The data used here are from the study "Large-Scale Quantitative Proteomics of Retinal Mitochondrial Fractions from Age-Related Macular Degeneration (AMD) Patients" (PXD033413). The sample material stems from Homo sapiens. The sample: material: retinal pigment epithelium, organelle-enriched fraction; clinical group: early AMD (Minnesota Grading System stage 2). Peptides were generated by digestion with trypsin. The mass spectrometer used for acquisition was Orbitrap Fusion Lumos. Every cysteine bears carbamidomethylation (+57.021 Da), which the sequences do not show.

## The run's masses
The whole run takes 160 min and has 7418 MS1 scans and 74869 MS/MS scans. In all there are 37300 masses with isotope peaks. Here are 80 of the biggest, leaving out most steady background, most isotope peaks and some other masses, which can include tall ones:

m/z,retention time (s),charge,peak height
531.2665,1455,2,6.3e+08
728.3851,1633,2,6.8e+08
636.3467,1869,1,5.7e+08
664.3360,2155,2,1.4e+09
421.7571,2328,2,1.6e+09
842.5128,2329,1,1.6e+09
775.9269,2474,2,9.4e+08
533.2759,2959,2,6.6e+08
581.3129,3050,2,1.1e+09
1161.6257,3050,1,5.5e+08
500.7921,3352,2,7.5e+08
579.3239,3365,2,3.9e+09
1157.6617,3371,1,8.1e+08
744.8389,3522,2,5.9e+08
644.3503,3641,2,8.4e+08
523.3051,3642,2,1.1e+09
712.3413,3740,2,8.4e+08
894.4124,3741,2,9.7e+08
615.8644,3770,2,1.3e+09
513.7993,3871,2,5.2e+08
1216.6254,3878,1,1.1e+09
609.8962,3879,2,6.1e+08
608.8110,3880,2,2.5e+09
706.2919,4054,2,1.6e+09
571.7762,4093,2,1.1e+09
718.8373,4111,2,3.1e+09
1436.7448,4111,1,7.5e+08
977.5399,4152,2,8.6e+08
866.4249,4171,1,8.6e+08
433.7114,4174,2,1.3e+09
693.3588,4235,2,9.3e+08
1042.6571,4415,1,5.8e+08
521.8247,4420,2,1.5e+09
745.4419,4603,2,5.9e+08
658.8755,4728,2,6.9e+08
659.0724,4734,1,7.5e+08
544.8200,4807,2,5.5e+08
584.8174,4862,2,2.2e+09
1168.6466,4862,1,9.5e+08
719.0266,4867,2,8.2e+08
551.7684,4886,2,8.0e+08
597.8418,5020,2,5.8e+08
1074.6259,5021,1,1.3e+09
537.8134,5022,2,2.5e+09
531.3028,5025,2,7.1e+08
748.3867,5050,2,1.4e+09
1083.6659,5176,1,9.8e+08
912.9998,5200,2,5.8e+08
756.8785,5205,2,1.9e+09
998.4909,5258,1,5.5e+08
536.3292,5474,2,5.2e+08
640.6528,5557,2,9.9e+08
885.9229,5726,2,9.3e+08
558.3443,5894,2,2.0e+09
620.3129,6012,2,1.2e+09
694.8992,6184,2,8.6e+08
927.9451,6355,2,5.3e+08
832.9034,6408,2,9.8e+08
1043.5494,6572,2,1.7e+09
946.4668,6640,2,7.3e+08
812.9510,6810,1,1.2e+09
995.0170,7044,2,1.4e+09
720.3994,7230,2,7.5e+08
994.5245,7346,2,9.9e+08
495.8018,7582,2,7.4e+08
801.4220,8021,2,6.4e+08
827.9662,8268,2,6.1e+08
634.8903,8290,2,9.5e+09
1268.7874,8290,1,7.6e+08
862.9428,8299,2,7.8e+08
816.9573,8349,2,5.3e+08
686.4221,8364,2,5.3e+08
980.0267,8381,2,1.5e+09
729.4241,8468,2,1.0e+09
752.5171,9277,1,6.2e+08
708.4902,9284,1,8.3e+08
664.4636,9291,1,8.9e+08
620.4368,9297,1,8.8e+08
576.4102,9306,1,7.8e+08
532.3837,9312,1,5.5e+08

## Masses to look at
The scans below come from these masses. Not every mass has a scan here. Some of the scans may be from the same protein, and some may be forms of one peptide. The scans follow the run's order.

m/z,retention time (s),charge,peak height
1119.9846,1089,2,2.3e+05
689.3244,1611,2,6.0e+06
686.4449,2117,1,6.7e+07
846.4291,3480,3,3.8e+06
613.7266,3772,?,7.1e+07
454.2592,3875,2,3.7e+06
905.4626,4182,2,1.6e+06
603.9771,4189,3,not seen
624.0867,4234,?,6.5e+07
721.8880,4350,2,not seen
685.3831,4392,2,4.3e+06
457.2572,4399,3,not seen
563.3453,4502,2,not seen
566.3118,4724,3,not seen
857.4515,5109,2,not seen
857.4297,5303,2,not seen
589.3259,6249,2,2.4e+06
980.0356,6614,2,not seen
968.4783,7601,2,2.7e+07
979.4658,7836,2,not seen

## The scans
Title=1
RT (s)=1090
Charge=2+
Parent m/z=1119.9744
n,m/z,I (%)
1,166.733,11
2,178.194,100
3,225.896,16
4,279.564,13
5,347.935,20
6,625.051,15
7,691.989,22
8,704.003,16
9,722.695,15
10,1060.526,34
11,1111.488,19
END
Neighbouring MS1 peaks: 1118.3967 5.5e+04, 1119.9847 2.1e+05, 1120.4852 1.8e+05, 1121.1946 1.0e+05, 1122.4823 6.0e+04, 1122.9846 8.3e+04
Candidate: ETSSGEDQESEPKTESENQK (prob. 60%)
Protein: Rab effector MyRIP (MYRIP, Q8NFW9), if the peptide is right
Assigned peaks: 1060.526 y9

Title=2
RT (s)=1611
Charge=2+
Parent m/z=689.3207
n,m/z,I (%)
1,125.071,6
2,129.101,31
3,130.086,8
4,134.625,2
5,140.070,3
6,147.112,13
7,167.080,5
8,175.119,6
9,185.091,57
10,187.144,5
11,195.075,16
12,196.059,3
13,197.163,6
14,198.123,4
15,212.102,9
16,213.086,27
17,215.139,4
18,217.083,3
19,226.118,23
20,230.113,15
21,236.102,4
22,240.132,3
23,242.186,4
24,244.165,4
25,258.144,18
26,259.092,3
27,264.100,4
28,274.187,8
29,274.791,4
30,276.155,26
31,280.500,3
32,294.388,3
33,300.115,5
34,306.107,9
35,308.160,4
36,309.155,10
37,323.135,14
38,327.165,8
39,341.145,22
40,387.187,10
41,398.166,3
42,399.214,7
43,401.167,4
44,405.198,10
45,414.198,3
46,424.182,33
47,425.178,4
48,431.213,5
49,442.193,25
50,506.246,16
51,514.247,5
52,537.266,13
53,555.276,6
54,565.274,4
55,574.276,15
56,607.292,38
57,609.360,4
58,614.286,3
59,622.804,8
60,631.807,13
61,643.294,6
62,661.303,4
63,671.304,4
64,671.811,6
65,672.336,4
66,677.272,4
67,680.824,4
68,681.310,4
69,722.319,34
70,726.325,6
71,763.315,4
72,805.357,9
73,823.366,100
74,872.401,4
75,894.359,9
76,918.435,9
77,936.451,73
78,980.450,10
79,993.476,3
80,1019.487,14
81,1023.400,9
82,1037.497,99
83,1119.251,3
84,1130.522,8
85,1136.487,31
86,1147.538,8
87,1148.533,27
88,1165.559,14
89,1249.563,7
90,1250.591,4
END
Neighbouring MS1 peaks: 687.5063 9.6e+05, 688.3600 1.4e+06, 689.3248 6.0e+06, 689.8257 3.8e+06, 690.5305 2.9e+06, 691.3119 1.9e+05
Candidate: DPQTLTDTTEEK (prob. 99%)
Protein: Rab effector MyRIP (MYRIP, Q8NFW9)
Assigned peaks: 823.366 y7, 1037.497 y9, 936.451 y8, 185.091 a2, 607.292 y5, 722.319 y6, 424.182 b4-H2O, 129.101 y1-H2O, 1148.533 y10-NH3, 213.086 b2, 276.155 y2, 442.193 b4, 226.118 PQ internal, 341.145 b3, 258.144 y2-H2O, 506.246 y4, 195.075 b2-H2O, 230.113 QT internal, 574.276 y10-H2O 2+, 1165.559 y10, 1019.487 y9-H2O, 323.135 b3-H2O, 147.112 y1, 631.807 y11 2+, 537.266 b5-H2O, 387.187 y3-H2O, 405.198 y3, 309.155 PQT-H2O internal, 212.102 QT-H2O internal, 805.357 y7-H2O, 918.435 y8-H2O, 1147.538 y10-H2O, 327.165 PQT internal, 622.804 y11-H2O 2+, 130.086 y1-NH3, 555.276 b5, 431.213 TLTD internal, 187.144 TL-CO internal, 215.139 TL internal, 198.123 PQ-CO internal, 872.401 b8, 259.092 EE internal, 217.083 TD internal, 414.198 a4

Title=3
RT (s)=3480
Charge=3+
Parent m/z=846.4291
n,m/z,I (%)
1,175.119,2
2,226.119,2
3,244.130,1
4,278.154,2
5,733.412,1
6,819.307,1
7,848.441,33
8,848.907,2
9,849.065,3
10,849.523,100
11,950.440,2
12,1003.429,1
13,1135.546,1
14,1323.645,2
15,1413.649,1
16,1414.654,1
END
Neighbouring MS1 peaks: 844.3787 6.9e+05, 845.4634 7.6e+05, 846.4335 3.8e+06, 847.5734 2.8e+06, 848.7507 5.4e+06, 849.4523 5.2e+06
Candidate: unidentified

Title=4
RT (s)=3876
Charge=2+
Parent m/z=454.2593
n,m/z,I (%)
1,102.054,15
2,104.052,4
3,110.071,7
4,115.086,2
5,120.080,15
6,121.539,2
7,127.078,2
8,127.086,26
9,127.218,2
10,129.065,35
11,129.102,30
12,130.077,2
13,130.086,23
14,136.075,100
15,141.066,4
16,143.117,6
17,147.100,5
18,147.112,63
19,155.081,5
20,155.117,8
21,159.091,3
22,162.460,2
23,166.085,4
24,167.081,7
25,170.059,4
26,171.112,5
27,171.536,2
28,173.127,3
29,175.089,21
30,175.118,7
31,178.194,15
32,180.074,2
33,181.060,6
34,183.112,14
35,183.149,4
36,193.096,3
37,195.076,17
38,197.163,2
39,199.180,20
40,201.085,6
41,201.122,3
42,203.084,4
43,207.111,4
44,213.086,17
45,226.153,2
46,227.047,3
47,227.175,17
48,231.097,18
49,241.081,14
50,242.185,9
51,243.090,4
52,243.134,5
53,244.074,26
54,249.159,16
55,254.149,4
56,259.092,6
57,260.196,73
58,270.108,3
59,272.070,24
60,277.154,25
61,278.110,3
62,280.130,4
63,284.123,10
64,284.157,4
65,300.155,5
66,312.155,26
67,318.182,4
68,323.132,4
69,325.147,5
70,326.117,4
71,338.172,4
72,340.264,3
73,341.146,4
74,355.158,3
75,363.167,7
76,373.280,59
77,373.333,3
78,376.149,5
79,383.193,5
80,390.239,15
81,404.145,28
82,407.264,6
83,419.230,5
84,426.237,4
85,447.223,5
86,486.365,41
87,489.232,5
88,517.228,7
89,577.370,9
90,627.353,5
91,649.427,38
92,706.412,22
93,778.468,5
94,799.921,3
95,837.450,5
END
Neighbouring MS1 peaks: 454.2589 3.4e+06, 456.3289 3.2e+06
Candidate: EEYLLLK (prob. 99%)
Protein: Ras GTPase-activating-like protein IQGAP2 (IQGAP2, Q13576)
Assigned peaks: 136.075 Y immonium, 260.196 y2, 147.112 y1, 373.280 y3, 486.365 y4, 649.427 y5, 129.102 y1-H2O, 404.145 b3-H2O, 277.154 YL internal, 130.086 y1-NH3, 199.180 LL-CO internal, 231.097 a2, 227.175 LL internal, 249.159 YL-CO internal, 390.239 YLL internal, 102.054 a1, 241.081 b2-H2O, 242.185 y2-H2O, 517.228 b4-H2O, 259.092 b2, 778.468 y6

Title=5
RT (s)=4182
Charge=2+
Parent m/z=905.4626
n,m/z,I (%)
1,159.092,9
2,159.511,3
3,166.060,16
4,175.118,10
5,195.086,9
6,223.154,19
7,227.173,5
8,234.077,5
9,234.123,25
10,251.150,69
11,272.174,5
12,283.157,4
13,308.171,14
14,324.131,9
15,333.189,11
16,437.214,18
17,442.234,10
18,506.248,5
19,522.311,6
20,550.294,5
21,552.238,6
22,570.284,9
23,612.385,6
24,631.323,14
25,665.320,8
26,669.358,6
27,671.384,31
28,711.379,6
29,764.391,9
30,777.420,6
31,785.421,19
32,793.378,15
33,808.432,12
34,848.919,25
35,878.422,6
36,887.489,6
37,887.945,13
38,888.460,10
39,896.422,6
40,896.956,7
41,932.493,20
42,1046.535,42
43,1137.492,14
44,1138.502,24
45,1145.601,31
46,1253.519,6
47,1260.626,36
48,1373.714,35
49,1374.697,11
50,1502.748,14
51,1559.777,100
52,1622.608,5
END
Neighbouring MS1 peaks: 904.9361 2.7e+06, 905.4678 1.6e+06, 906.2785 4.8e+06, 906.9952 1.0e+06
Candidate: LHGELDVNFNPQLASR (prob. 99%)
Protein: Rab effector MyRIP (MYRIP, Q8NFW9)
Assigned peaks: 1559.777 y14, 251.150 b2, 1046.535 y9, 1260.626 y11, 1373.714 y12, 1145.601 y10, 671.384 y6, 848.919 y15 2+, 932.493 y8, 785.421 y7, 223.154 a2, 437.214 b4, 308.171 b3, 1502.748 y13, 333.189 y3, 175.118 y1, 324.131 HGE internal, 764.391 b7, 195.086 HG internal, 570.284 b10 2+, 665.320 b6, 896.956 precursor-NH3 2+, 878.422 b8, 550.294 b5

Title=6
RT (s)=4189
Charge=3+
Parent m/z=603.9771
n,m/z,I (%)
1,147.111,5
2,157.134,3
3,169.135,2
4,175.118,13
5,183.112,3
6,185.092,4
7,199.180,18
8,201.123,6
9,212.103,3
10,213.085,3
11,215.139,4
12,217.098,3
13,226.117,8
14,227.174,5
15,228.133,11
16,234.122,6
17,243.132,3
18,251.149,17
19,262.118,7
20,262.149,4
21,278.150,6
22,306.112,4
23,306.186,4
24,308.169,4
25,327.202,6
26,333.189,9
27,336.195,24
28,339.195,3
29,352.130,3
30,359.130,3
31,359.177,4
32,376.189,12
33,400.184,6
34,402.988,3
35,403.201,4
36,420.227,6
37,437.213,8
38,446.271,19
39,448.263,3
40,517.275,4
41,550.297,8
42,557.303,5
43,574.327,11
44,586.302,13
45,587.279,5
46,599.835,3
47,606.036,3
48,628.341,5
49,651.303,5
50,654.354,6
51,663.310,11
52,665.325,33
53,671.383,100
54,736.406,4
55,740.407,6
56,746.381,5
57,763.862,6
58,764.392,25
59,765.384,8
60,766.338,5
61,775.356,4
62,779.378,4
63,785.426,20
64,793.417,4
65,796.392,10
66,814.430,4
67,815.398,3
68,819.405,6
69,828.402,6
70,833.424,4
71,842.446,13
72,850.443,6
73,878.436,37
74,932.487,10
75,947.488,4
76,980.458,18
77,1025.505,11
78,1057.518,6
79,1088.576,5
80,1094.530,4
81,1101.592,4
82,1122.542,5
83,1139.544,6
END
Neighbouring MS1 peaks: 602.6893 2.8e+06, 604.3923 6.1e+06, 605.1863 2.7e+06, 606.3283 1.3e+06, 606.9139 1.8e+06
Same neutral mass as scan 5, at another charge and at about the same time. The peaks in common include scan 5's b6, b7, b8, y1, y3, y6, y7 and y8.
Candidate: LHGELDVNFNPQLASR (prob. 99%)
Protein: Rab effector MyRIP (MYRIP, Q8NFW9)
Assigned peaks: 671.383 y6, 878.436 b8, 665.325 b6, 764.392 b7, 336.195 y6 2+, 785.426 y7, 446.271 y4, 251.149 b2, 175.118 y1, 574.327 y5, 1025.505 b9, 932.487 y8, 333.189 y3, 550.297 b5, 226.117 PQ internal, 437.213 b4, 262.118 NF internal, 850.443 a8, 234.122 NF-CO internal, 1139.544 b10, 654.354 y6-NH3, 746.381 b7-H2O, 557.303 y5-NH3, 215.139 EL-CO internal, 262.149 y2, 308.169 b3, 243.132 EL internal, 212.103 NP internal

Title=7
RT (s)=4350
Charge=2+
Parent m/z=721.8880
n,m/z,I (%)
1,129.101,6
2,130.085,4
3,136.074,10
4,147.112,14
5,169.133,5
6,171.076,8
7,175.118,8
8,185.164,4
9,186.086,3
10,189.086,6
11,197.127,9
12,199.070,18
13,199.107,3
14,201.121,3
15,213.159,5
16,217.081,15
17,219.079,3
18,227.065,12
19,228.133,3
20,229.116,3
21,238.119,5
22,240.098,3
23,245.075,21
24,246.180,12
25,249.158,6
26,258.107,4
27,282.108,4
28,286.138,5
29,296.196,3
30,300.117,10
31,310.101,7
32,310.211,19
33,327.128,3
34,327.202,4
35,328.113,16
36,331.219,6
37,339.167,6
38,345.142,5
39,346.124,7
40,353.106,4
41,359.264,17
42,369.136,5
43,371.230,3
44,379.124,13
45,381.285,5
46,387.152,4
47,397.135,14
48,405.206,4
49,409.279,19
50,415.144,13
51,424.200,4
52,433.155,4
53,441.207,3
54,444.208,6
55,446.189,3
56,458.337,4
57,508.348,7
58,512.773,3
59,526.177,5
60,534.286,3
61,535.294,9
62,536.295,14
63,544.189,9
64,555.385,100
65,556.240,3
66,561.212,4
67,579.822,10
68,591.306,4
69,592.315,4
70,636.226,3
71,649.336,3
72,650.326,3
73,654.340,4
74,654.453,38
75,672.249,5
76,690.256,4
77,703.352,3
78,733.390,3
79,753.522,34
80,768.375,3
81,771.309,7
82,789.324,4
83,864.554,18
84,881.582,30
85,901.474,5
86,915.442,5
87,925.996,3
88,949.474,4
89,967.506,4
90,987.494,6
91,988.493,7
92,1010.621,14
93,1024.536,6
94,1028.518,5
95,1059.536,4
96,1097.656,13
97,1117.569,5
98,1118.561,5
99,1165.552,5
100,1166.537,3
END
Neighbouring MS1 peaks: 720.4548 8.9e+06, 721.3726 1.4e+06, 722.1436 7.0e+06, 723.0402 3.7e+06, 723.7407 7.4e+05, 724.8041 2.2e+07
Candidate: EDTSEQVVPVLVK (prob. 99%)
Protein: Multidrug resistance-associated protein 1 (ABCC1, P33527)
Assigned peaks: 555.385 y5, 654.453 y6, 753.522 y7, 881.582 y8, 245.075 b2, 310.211 PVL internal, 409.279 VPVL internal, 864.554 y8-NH3, 359.264 y3, 328.113 b3-H2O, 217.081 a2, 147.112 y1, 1010.621 y9, 1097.656 y10, 415.144 b4-H2O, 227.065 b2-H2O, 246.180 y2, 197.127 VP internal, 544.189 b5-H2O, 171.076 TS-H2O internal, 346.124 b3, 771.309 b7-H2O, 129.101 y1-H2O, 189.086 TS internal, 444.208 SEQV internal, 169.133 VP-CO internal, 213.159 VL internal, 345.142 SEQ internal, 672.249 b6-H2O, 458.337 y4, 690.256 b6, 185.164 VL-CO internal, 258.107 EQ internal, 130.085 y1-NH3, 433.155 b4, 327.202 QVV internal, 789.324 b7, 240.098 EQ-H2O internal, 296.196 VVP internal, 327.128 SEQ-H2O internal, 446.189 TSEQ internal, 228.133 QV internal

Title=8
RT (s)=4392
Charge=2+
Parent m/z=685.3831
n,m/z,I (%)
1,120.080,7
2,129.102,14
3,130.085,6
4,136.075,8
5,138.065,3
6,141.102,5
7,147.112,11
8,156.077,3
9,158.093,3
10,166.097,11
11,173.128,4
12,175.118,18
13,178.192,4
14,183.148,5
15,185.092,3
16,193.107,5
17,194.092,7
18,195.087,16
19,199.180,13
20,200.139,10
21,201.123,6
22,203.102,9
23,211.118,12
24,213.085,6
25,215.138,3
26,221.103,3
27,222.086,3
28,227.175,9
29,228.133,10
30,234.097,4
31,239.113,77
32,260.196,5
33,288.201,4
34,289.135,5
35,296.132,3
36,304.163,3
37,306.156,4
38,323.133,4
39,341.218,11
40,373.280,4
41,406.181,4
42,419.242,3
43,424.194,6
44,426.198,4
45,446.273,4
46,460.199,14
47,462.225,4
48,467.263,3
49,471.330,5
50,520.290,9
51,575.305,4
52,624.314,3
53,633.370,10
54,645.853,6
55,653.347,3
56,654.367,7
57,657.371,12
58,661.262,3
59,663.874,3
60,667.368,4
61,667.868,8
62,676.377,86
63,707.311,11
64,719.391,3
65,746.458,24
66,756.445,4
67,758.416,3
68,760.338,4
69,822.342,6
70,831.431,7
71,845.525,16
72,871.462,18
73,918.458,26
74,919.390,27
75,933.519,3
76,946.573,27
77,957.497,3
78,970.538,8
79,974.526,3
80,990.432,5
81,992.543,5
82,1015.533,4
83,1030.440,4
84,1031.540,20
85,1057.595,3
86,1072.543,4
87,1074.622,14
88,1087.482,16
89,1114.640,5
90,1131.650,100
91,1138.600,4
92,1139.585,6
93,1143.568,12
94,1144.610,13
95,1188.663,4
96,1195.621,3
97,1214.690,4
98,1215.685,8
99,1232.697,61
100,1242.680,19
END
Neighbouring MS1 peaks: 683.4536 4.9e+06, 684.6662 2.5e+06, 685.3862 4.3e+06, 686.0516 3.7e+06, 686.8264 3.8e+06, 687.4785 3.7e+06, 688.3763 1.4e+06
Candidate: HTGQTVLLTLMR (prob. 99%)
Protein: Multiple PDZ domain protein (MPDZ, O75970)
Assigned peaks: 1131.650 y10, 676.377 precursor-H2O 2+, 239.113 b2, 1232.697 y11, 946.573 y8, 746.458 y6, 175.118 y1, 845.525 y7, 1074.622 y9, 199.180 LL-CO internal, 211.118 a2, 633.370 y5, 520.290 y4, 227.175 LL internal, 424.194 b4, 201.123 TV internal, 289.135 y2-NH3, 173.128 TV-CO internal, 1214.690 y11-H2O, 406.181 b4-H2O, 306.156 y2, 221.103 b2-H2O, 933.519 b9-H2O, 158.093 y1-NH3, 467.263 b9-H2O 2+, 296.132 b3, 215.138 LT internal, 624.314 b6, 1057.595 y9-NH3, 419.242 y3
Probable co-eluting peptide: KGFIGPGVDVPAPDMNTGER (3+), giving 304.163 y2, 446.273 b4, 657.371 b7, 707.311 y6, 822.342 y7, 871.462 b9, 919.390 y8, 970.538 b10, 990.432 y9, 1087.482 y10

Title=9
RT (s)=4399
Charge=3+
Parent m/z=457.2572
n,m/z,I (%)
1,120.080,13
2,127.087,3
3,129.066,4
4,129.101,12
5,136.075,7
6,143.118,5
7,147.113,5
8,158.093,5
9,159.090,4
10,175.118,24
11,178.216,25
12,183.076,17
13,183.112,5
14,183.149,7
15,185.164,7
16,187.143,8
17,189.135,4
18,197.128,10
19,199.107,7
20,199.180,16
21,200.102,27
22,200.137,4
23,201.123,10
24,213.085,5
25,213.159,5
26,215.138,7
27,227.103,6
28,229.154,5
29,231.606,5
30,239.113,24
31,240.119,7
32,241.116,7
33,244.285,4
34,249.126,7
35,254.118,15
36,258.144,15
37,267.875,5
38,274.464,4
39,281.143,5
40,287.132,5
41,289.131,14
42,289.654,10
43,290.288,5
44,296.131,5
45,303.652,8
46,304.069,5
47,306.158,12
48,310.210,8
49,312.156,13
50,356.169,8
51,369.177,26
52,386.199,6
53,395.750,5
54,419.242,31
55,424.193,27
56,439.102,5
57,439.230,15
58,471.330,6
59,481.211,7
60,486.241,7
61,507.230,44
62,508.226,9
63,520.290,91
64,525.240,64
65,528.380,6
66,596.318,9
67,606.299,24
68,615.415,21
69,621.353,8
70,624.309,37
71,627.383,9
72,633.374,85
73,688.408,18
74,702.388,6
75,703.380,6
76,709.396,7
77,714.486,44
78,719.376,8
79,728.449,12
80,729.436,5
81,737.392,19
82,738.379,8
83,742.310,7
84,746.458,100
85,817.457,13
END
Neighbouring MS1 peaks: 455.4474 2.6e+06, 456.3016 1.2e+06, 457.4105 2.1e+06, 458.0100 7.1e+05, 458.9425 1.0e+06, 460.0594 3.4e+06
Same neutral mass as scan 8, at another charge and at about the same time. Shared peaks include that scan's b4, b6, y1, y2, y3, y4, y5 and y6.
Candidate: HTGQTVLLTLMR (prob. 99%)
Protein: Multiple PDZ domain protein (MPDZ, O75970)
Assigned peaks: 746.458 y6, 520.290 y4, 633.374 y5, 525.240 b5, 507.230 b5-H2O, 624.309 b6, 419.242 y3, 424.193 b4, 239.113 b2, 175.118 y1, 606.299 b6-H2O, 737.392 b7, 254.118 b5-H2O 2+, 289.131 y2-NH3, 306.158 y2, 728.449 y6-H2O, 197.128 LT-H2O internal, 201.123 TV internal, 719.376 b7-H2O, 303.652 b6-H2O 2+, 187.143 LT-CO internal, 709.396 a7, 215.138 LT internal, 185.164 VL-CO internal, 296.131 b3, 183.112 TV-H2O internal, 213.159 VL internal, 729.436 y6-NH3, 158.093 y1-NH3, 287.132 TGQ internal

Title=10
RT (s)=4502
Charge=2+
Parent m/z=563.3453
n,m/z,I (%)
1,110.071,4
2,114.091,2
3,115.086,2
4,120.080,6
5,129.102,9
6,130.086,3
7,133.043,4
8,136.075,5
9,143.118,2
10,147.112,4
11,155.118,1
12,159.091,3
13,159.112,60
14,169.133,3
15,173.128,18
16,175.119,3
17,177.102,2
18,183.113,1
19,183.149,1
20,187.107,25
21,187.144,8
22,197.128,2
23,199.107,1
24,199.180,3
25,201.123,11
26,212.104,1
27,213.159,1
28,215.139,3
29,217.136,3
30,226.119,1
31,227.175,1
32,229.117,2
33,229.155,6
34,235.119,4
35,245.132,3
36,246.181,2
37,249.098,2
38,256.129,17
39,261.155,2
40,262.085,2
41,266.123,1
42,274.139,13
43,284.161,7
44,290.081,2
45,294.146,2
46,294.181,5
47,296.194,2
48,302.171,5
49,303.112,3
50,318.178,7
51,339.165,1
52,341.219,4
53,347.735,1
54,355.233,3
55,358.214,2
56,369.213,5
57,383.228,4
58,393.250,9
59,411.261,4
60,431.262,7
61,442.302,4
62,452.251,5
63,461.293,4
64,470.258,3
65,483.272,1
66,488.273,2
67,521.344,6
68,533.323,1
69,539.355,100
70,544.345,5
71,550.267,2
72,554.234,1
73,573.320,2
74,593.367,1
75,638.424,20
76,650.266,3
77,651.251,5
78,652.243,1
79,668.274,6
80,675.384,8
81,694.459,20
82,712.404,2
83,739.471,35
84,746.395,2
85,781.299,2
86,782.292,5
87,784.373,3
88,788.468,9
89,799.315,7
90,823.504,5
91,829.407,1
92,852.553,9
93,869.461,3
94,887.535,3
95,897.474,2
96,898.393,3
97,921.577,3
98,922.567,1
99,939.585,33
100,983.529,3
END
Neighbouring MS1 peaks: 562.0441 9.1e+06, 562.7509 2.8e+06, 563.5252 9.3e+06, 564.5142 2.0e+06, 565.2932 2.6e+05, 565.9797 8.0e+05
Candidate: SVSLTVPPVVK (prob. 99%)
Protein: Cystinosin (CTNS, O60931)
Assigned peaks: 539.355 y5, 159.112 a2, 739.471 y7, 939.585 y9, 187.107 b2, 638.424 y6, 173.128 SL-CO internal, 256.129 b3-H2O, 274.139 b3, 201.123 SL internal, 129.102 y1-H2O, 393.250 VPPV internal, 852.553 y8, 187.144 LT-CO internal, 284.161 SLT-H2O internal, 229.155 y2-NH3, 294.181 VPP internal, 302.171 SLT internal, 369.213 b4-H2O, 442.302 y4, 461.293 y9-H2O 2+, 147.112 y1, 411.261 LTVP internal, 470.258 b5-H2O, 215.139 LT internal, 130.086 y1-NH3, 921.577 y9-H2O, 169.133 VP-CO internal, 488.273 b5, 197.128 VP internal, 246.181 y2, 296.194 PVV internal, 183.113 SL-H2O internal, 922.567 y9-NH3

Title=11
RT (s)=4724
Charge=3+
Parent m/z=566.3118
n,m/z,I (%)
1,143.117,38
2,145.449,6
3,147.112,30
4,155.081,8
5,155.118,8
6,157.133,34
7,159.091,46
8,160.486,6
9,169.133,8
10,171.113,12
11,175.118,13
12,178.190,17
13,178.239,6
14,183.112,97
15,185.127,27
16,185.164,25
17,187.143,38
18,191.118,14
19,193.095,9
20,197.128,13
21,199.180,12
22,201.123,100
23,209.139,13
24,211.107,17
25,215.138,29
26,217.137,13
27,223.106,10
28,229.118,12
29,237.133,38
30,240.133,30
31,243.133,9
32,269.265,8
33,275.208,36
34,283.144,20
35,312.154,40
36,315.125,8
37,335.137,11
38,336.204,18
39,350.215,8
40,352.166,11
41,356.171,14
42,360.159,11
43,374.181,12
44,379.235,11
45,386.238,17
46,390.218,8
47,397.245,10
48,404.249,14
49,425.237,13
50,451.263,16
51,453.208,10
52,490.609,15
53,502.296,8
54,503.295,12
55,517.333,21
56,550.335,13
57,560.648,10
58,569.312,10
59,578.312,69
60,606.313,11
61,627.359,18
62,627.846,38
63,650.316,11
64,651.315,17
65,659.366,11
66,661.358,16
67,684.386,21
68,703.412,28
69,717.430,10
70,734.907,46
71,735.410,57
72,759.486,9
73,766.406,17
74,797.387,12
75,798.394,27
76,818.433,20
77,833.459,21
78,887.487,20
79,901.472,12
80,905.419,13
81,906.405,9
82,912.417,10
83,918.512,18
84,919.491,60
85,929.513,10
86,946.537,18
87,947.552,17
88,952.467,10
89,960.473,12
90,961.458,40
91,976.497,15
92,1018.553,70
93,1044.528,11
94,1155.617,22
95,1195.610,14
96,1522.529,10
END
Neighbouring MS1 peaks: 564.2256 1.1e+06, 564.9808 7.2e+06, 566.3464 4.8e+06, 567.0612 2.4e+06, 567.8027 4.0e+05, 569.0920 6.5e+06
Candidate: EVTLVHVTDWIEKK (prob. 99%)
Protein: Testis-expressed protein 2 (TEX2, Q8IWB9)
Assigned peaks: 201.123 a2, 1018.553 y8, 578.312 y9 2+, 919.491 y7, 735.410 y12 2+ isotope, 159.091 W immonium, 734.907 y12 2+, 312.154 b3-H2O, 627.846 y10 2+, 275.208 y2, 147.112 y1, 703.412 y5, 1155.617 y9, 684.386 y11 2+, 517.333 y4, 818.433 y6, 336.204 VHV internal, 386.238 y3-H2O, 211.107 b2-H2O, 661.358 b6-H2O, 451.263 TLVH internal, 976.497 b9-H2O, 404.249 y3, 425.237 b4-H2O, 901.472 y7-H2O, 229.118 b2, 560.648 precursor-NH3 3+, 569.312 y9-H2O 2+, 453.208 HVTD internal

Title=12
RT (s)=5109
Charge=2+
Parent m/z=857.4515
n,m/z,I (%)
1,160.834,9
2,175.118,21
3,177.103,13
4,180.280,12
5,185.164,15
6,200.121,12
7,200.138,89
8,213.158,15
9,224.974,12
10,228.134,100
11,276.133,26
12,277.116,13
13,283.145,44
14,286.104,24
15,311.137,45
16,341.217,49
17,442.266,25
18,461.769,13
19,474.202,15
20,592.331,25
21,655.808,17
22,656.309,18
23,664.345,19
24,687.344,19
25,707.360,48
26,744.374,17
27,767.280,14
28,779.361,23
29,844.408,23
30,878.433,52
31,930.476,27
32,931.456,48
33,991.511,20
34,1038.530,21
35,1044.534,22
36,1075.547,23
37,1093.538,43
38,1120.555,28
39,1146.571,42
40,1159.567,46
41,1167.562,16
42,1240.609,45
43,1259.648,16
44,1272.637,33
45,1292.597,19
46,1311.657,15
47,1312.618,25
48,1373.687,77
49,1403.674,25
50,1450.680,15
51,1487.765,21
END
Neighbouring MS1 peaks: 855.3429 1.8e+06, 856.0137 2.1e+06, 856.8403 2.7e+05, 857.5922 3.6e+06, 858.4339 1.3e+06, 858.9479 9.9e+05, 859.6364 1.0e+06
Candidate: NLITLDLSHN[Deamidated]GLSSTK (prob. 98%)
Protein: Toll-like receptor 3 (TLR3, O15455)
Assigned peaks: 228.134 b2, 200.138 a2, 1373.687 y13, 341.217 b3, 931.456 y9, 707.360 y7, 1159.567 y11, 1272.637 y12, 592.331 y6, 442.266 b4, 844.408 y8, 1044.534 y10, 687.344 y13 2+

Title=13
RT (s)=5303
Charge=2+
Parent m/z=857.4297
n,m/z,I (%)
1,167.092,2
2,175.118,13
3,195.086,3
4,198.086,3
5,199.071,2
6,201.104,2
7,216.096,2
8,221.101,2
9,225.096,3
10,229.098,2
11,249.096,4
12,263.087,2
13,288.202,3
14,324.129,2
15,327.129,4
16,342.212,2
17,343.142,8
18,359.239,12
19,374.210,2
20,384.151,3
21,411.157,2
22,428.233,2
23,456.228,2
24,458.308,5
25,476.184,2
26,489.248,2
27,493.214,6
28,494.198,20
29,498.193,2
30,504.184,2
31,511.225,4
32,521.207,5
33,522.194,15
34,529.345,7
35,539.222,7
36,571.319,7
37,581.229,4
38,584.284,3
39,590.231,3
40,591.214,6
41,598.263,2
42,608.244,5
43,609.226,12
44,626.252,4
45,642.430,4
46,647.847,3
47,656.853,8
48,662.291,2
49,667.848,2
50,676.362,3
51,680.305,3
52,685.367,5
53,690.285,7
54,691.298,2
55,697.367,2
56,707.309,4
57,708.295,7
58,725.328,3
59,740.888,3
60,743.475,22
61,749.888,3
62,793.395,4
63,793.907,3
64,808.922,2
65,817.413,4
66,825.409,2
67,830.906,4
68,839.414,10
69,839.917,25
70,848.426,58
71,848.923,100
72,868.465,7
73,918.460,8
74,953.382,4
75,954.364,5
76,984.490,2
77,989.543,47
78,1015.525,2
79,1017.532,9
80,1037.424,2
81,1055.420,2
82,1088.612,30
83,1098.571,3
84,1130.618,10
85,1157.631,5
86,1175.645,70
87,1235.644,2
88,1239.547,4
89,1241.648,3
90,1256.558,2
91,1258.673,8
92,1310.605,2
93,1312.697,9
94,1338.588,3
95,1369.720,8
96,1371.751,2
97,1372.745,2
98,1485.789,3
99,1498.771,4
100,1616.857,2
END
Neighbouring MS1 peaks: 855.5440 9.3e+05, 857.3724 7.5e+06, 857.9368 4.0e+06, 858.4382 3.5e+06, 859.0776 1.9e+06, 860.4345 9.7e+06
Candidate: QSEGHSVMDTLAVALR (prob. 99%)
Protein: Rab effector MyRIP (MYRIP, Q8NFW9)
Assigned peaks: 848.923 precursor-NH3 2+, 1175.645 y11, 848.426 precursor-H2O 2+, 989.543 y9, 1088.612 y10, 743.475 y7, 522.194 b5-NH3, 175.118 y1, 609.226 b6-NH3, 359.239 y3, 1312.697 y12, 656.853 y12 2+, 1369.720 y13, 708.295 b7-NH3, 529.345 y5, 539.222 b5, 458.308 y4, 1157.631 y11-H2O, 608.244 b6-H2O, 521.207 b5-H2O, 954.364 b9-NH3, 685.367 y13 2+, 1498.771 y14, 707.309 b7-H2O, 642.430 y6, 1239.547 b12-NH3, 793.395 y15 2+, 626.252 b6, 953.382 b9-H2O, 327.129 b3-H2O, 511.225 a5, 647.847 y12-H2O 2+, 198.086 b2-H2O, 740.888 y14-H2O 2+, 384.151 b4-H2O, 725.328 b7, 749.888 y14 2+, 676.362 y13-H2O 2+, 288.202 y2, 225.096 HS internal, 1338.588 b13-NH3, 195.086 GH internal, 1055.420 b10-NH3, 342.212 y3-NH3, 324.129 EGH internal, 1256.558 b12, 167.092 GH-CO internal, 216.096 b2, 199.071 b2-NH3

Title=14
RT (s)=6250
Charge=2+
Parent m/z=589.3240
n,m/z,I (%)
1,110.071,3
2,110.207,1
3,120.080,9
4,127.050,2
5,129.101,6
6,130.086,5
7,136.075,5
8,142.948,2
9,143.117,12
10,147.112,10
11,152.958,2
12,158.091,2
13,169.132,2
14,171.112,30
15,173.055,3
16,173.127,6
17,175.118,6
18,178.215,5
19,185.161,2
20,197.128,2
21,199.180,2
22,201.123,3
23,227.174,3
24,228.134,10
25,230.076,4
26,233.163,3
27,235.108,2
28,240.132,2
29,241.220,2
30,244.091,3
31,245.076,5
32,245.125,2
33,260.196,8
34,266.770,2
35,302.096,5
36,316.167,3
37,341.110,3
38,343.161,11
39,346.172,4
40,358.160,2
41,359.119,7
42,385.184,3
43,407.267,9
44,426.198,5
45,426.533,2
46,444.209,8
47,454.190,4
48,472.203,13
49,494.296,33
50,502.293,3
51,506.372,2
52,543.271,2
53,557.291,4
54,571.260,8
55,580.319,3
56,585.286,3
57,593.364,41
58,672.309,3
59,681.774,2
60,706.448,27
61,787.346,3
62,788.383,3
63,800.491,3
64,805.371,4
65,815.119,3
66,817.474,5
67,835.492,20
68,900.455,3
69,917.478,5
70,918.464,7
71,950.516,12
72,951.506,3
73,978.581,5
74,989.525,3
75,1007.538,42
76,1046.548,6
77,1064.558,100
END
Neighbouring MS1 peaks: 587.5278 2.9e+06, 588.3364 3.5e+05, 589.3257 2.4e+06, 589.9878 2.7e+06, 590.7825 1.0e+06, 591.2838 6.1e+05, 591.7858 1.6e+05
Candidate: LGGN[Deamidated]EIVSFLK (prob. 99%)
Protein: Dolichol-phosphate mannosyltransferase subunit 1 (DPM1, O60762)
Assigned peaks: 1064.558 y10, 1007.538 y9, 593.364 y5, 494.296 y4, 171.112 b2, 706.448 y6, 835.492 y7, 472.203 b5, 143.117 a2, 950.516 y8, 343.161 b4, 147.112 y1, 228.134 b3, 407.267 y3, 120.080 F immonium, 260.196 y2, 444.209 a5, 359.119 GGN[Deamidated]E internal, 129.101 y1-H2O, 1046.548 y10-H2O, 130.086 y1-NH3, 245.076 N[Deamidated]E internal, 817.474 y7-H2O, 302.096 GN[Deamidated]E internal, 230.076 GGN[Deamidated] internal, 557.291 a6, 454.190 b5-H2O, 989.525 y9-H2O, 585.286 b6, 173.055 GN[Deamidated] internal, 580.319 precursor-H2O 2+, 358.160 N[Deamidated]EI internal, 235.108 SF internal

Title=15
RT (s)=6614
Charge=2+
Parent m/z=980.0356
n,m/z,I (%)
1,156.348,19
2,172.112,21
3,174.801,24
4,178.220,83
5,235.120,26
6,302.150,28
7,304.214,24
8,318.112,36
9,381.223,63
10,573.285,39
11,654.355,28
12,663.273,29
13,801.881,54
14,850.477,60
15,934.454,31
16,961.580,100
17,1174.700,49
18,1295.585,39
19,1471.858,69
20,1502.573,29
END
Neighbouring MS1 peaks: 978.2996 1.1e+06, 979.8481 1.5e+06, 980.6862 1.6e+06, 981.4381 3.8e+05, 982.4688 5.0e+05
Candidate: GIMADPTVNVPLLGTVPHK (prob. 90%)
Protein: Wnt inhibitory factor 1 (WIF1, Q9Y5W5)
Assigned peaks: 961.580 y9, 1471.858 y14, 381.223 y3, 1174.700 y11, 318.112 MAD internal, 302.150 b3

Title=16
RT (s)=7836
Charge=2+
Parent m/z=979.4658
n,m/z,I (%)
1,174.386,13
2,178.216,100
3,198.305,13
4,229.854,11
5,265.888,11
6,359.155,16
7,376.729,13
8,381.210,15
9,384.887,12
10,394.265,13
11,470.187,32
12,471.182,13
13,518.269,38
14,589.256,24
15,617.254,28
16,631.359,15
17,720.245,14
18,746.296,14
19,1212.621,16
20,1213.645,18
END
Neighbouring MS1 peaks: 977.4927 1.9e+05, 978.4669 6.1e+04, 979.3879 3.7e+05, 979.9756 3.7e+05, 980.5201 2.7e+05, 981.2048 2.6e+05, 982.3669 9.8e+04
Candidate: [Gln->pyro-Glu]-QTEQFEYAAYIIHAYK (prob. 90%)
Protein: Toll-like receptor 3 (TLR3, O15455)
Assigned peaks: 518.269 y4, 470.187 b4, 617.254 b5, 589.256 a5, 1212.621 y10, 359.155 TEQ internal, 381.210 y3, 631.359 y5, 746.296 b6

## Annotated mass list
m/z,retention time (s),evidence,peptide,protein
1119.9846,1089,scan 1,ETSSGEDQESEPKTESENQK (uncertain),"MYRIP, if the peptide is right"
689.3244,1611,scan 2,DPQTLTDTTEEK,MYRIP
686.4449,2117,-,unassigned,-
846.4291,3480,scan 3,unassigned,-
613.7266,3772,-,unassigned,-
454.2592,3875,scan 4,EEYLLLK,IQGAP2
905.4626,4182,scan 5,LHGELDVNFNPQLASR,MYRIP
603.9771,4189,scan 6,LHGELDVNFNPQLASR,MYRIP
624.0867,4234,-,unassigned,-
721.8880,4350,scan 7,EDTSEQVVPVLVK,ABCC1
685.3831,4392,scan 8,HTGQTVLLTLMR,MPDZ
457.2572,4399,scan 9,HTGQTVLLTLMR,MPDZ
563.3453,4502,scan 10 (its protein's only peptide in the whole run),SVSLTVPPVVK,CTNS (rests on one peptide)
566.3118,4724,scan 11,EVTLVHVTDWIEKK,TEX2
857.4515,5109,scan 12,NLITLDLSHN[Deamidated]GLSSTK,TLR3
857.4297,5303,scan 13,QSEGHSVMDTLAVALR,MYRIP
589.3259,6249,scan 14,LGGN[Deamidated]EIVSFLK,DPM1
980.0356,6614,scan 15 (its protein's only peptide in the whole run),GIMADPTVNVPLLGTVPHK,WIF1 (rests on one peptide)
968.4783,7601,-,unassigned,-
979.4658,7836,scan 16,[Gln->pyro-Glu]-QTEQFEYAAYIIHAYK,TLR3

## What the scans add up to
- Scans 2, 5, 6 and 13: 3 peptides of Rab effector MyRIP (MYRIP, Q8NFW9). These scans cover residues 181-196, 490-505 and 571-582 of its 859 residues. Scan 1 may belong here too.
- Scans 12 and 16: 2 peptides of Toll-like receptor 3 (TLR3, O15455). These scans cover residues 148-163 and 750-765 of its 904 residues.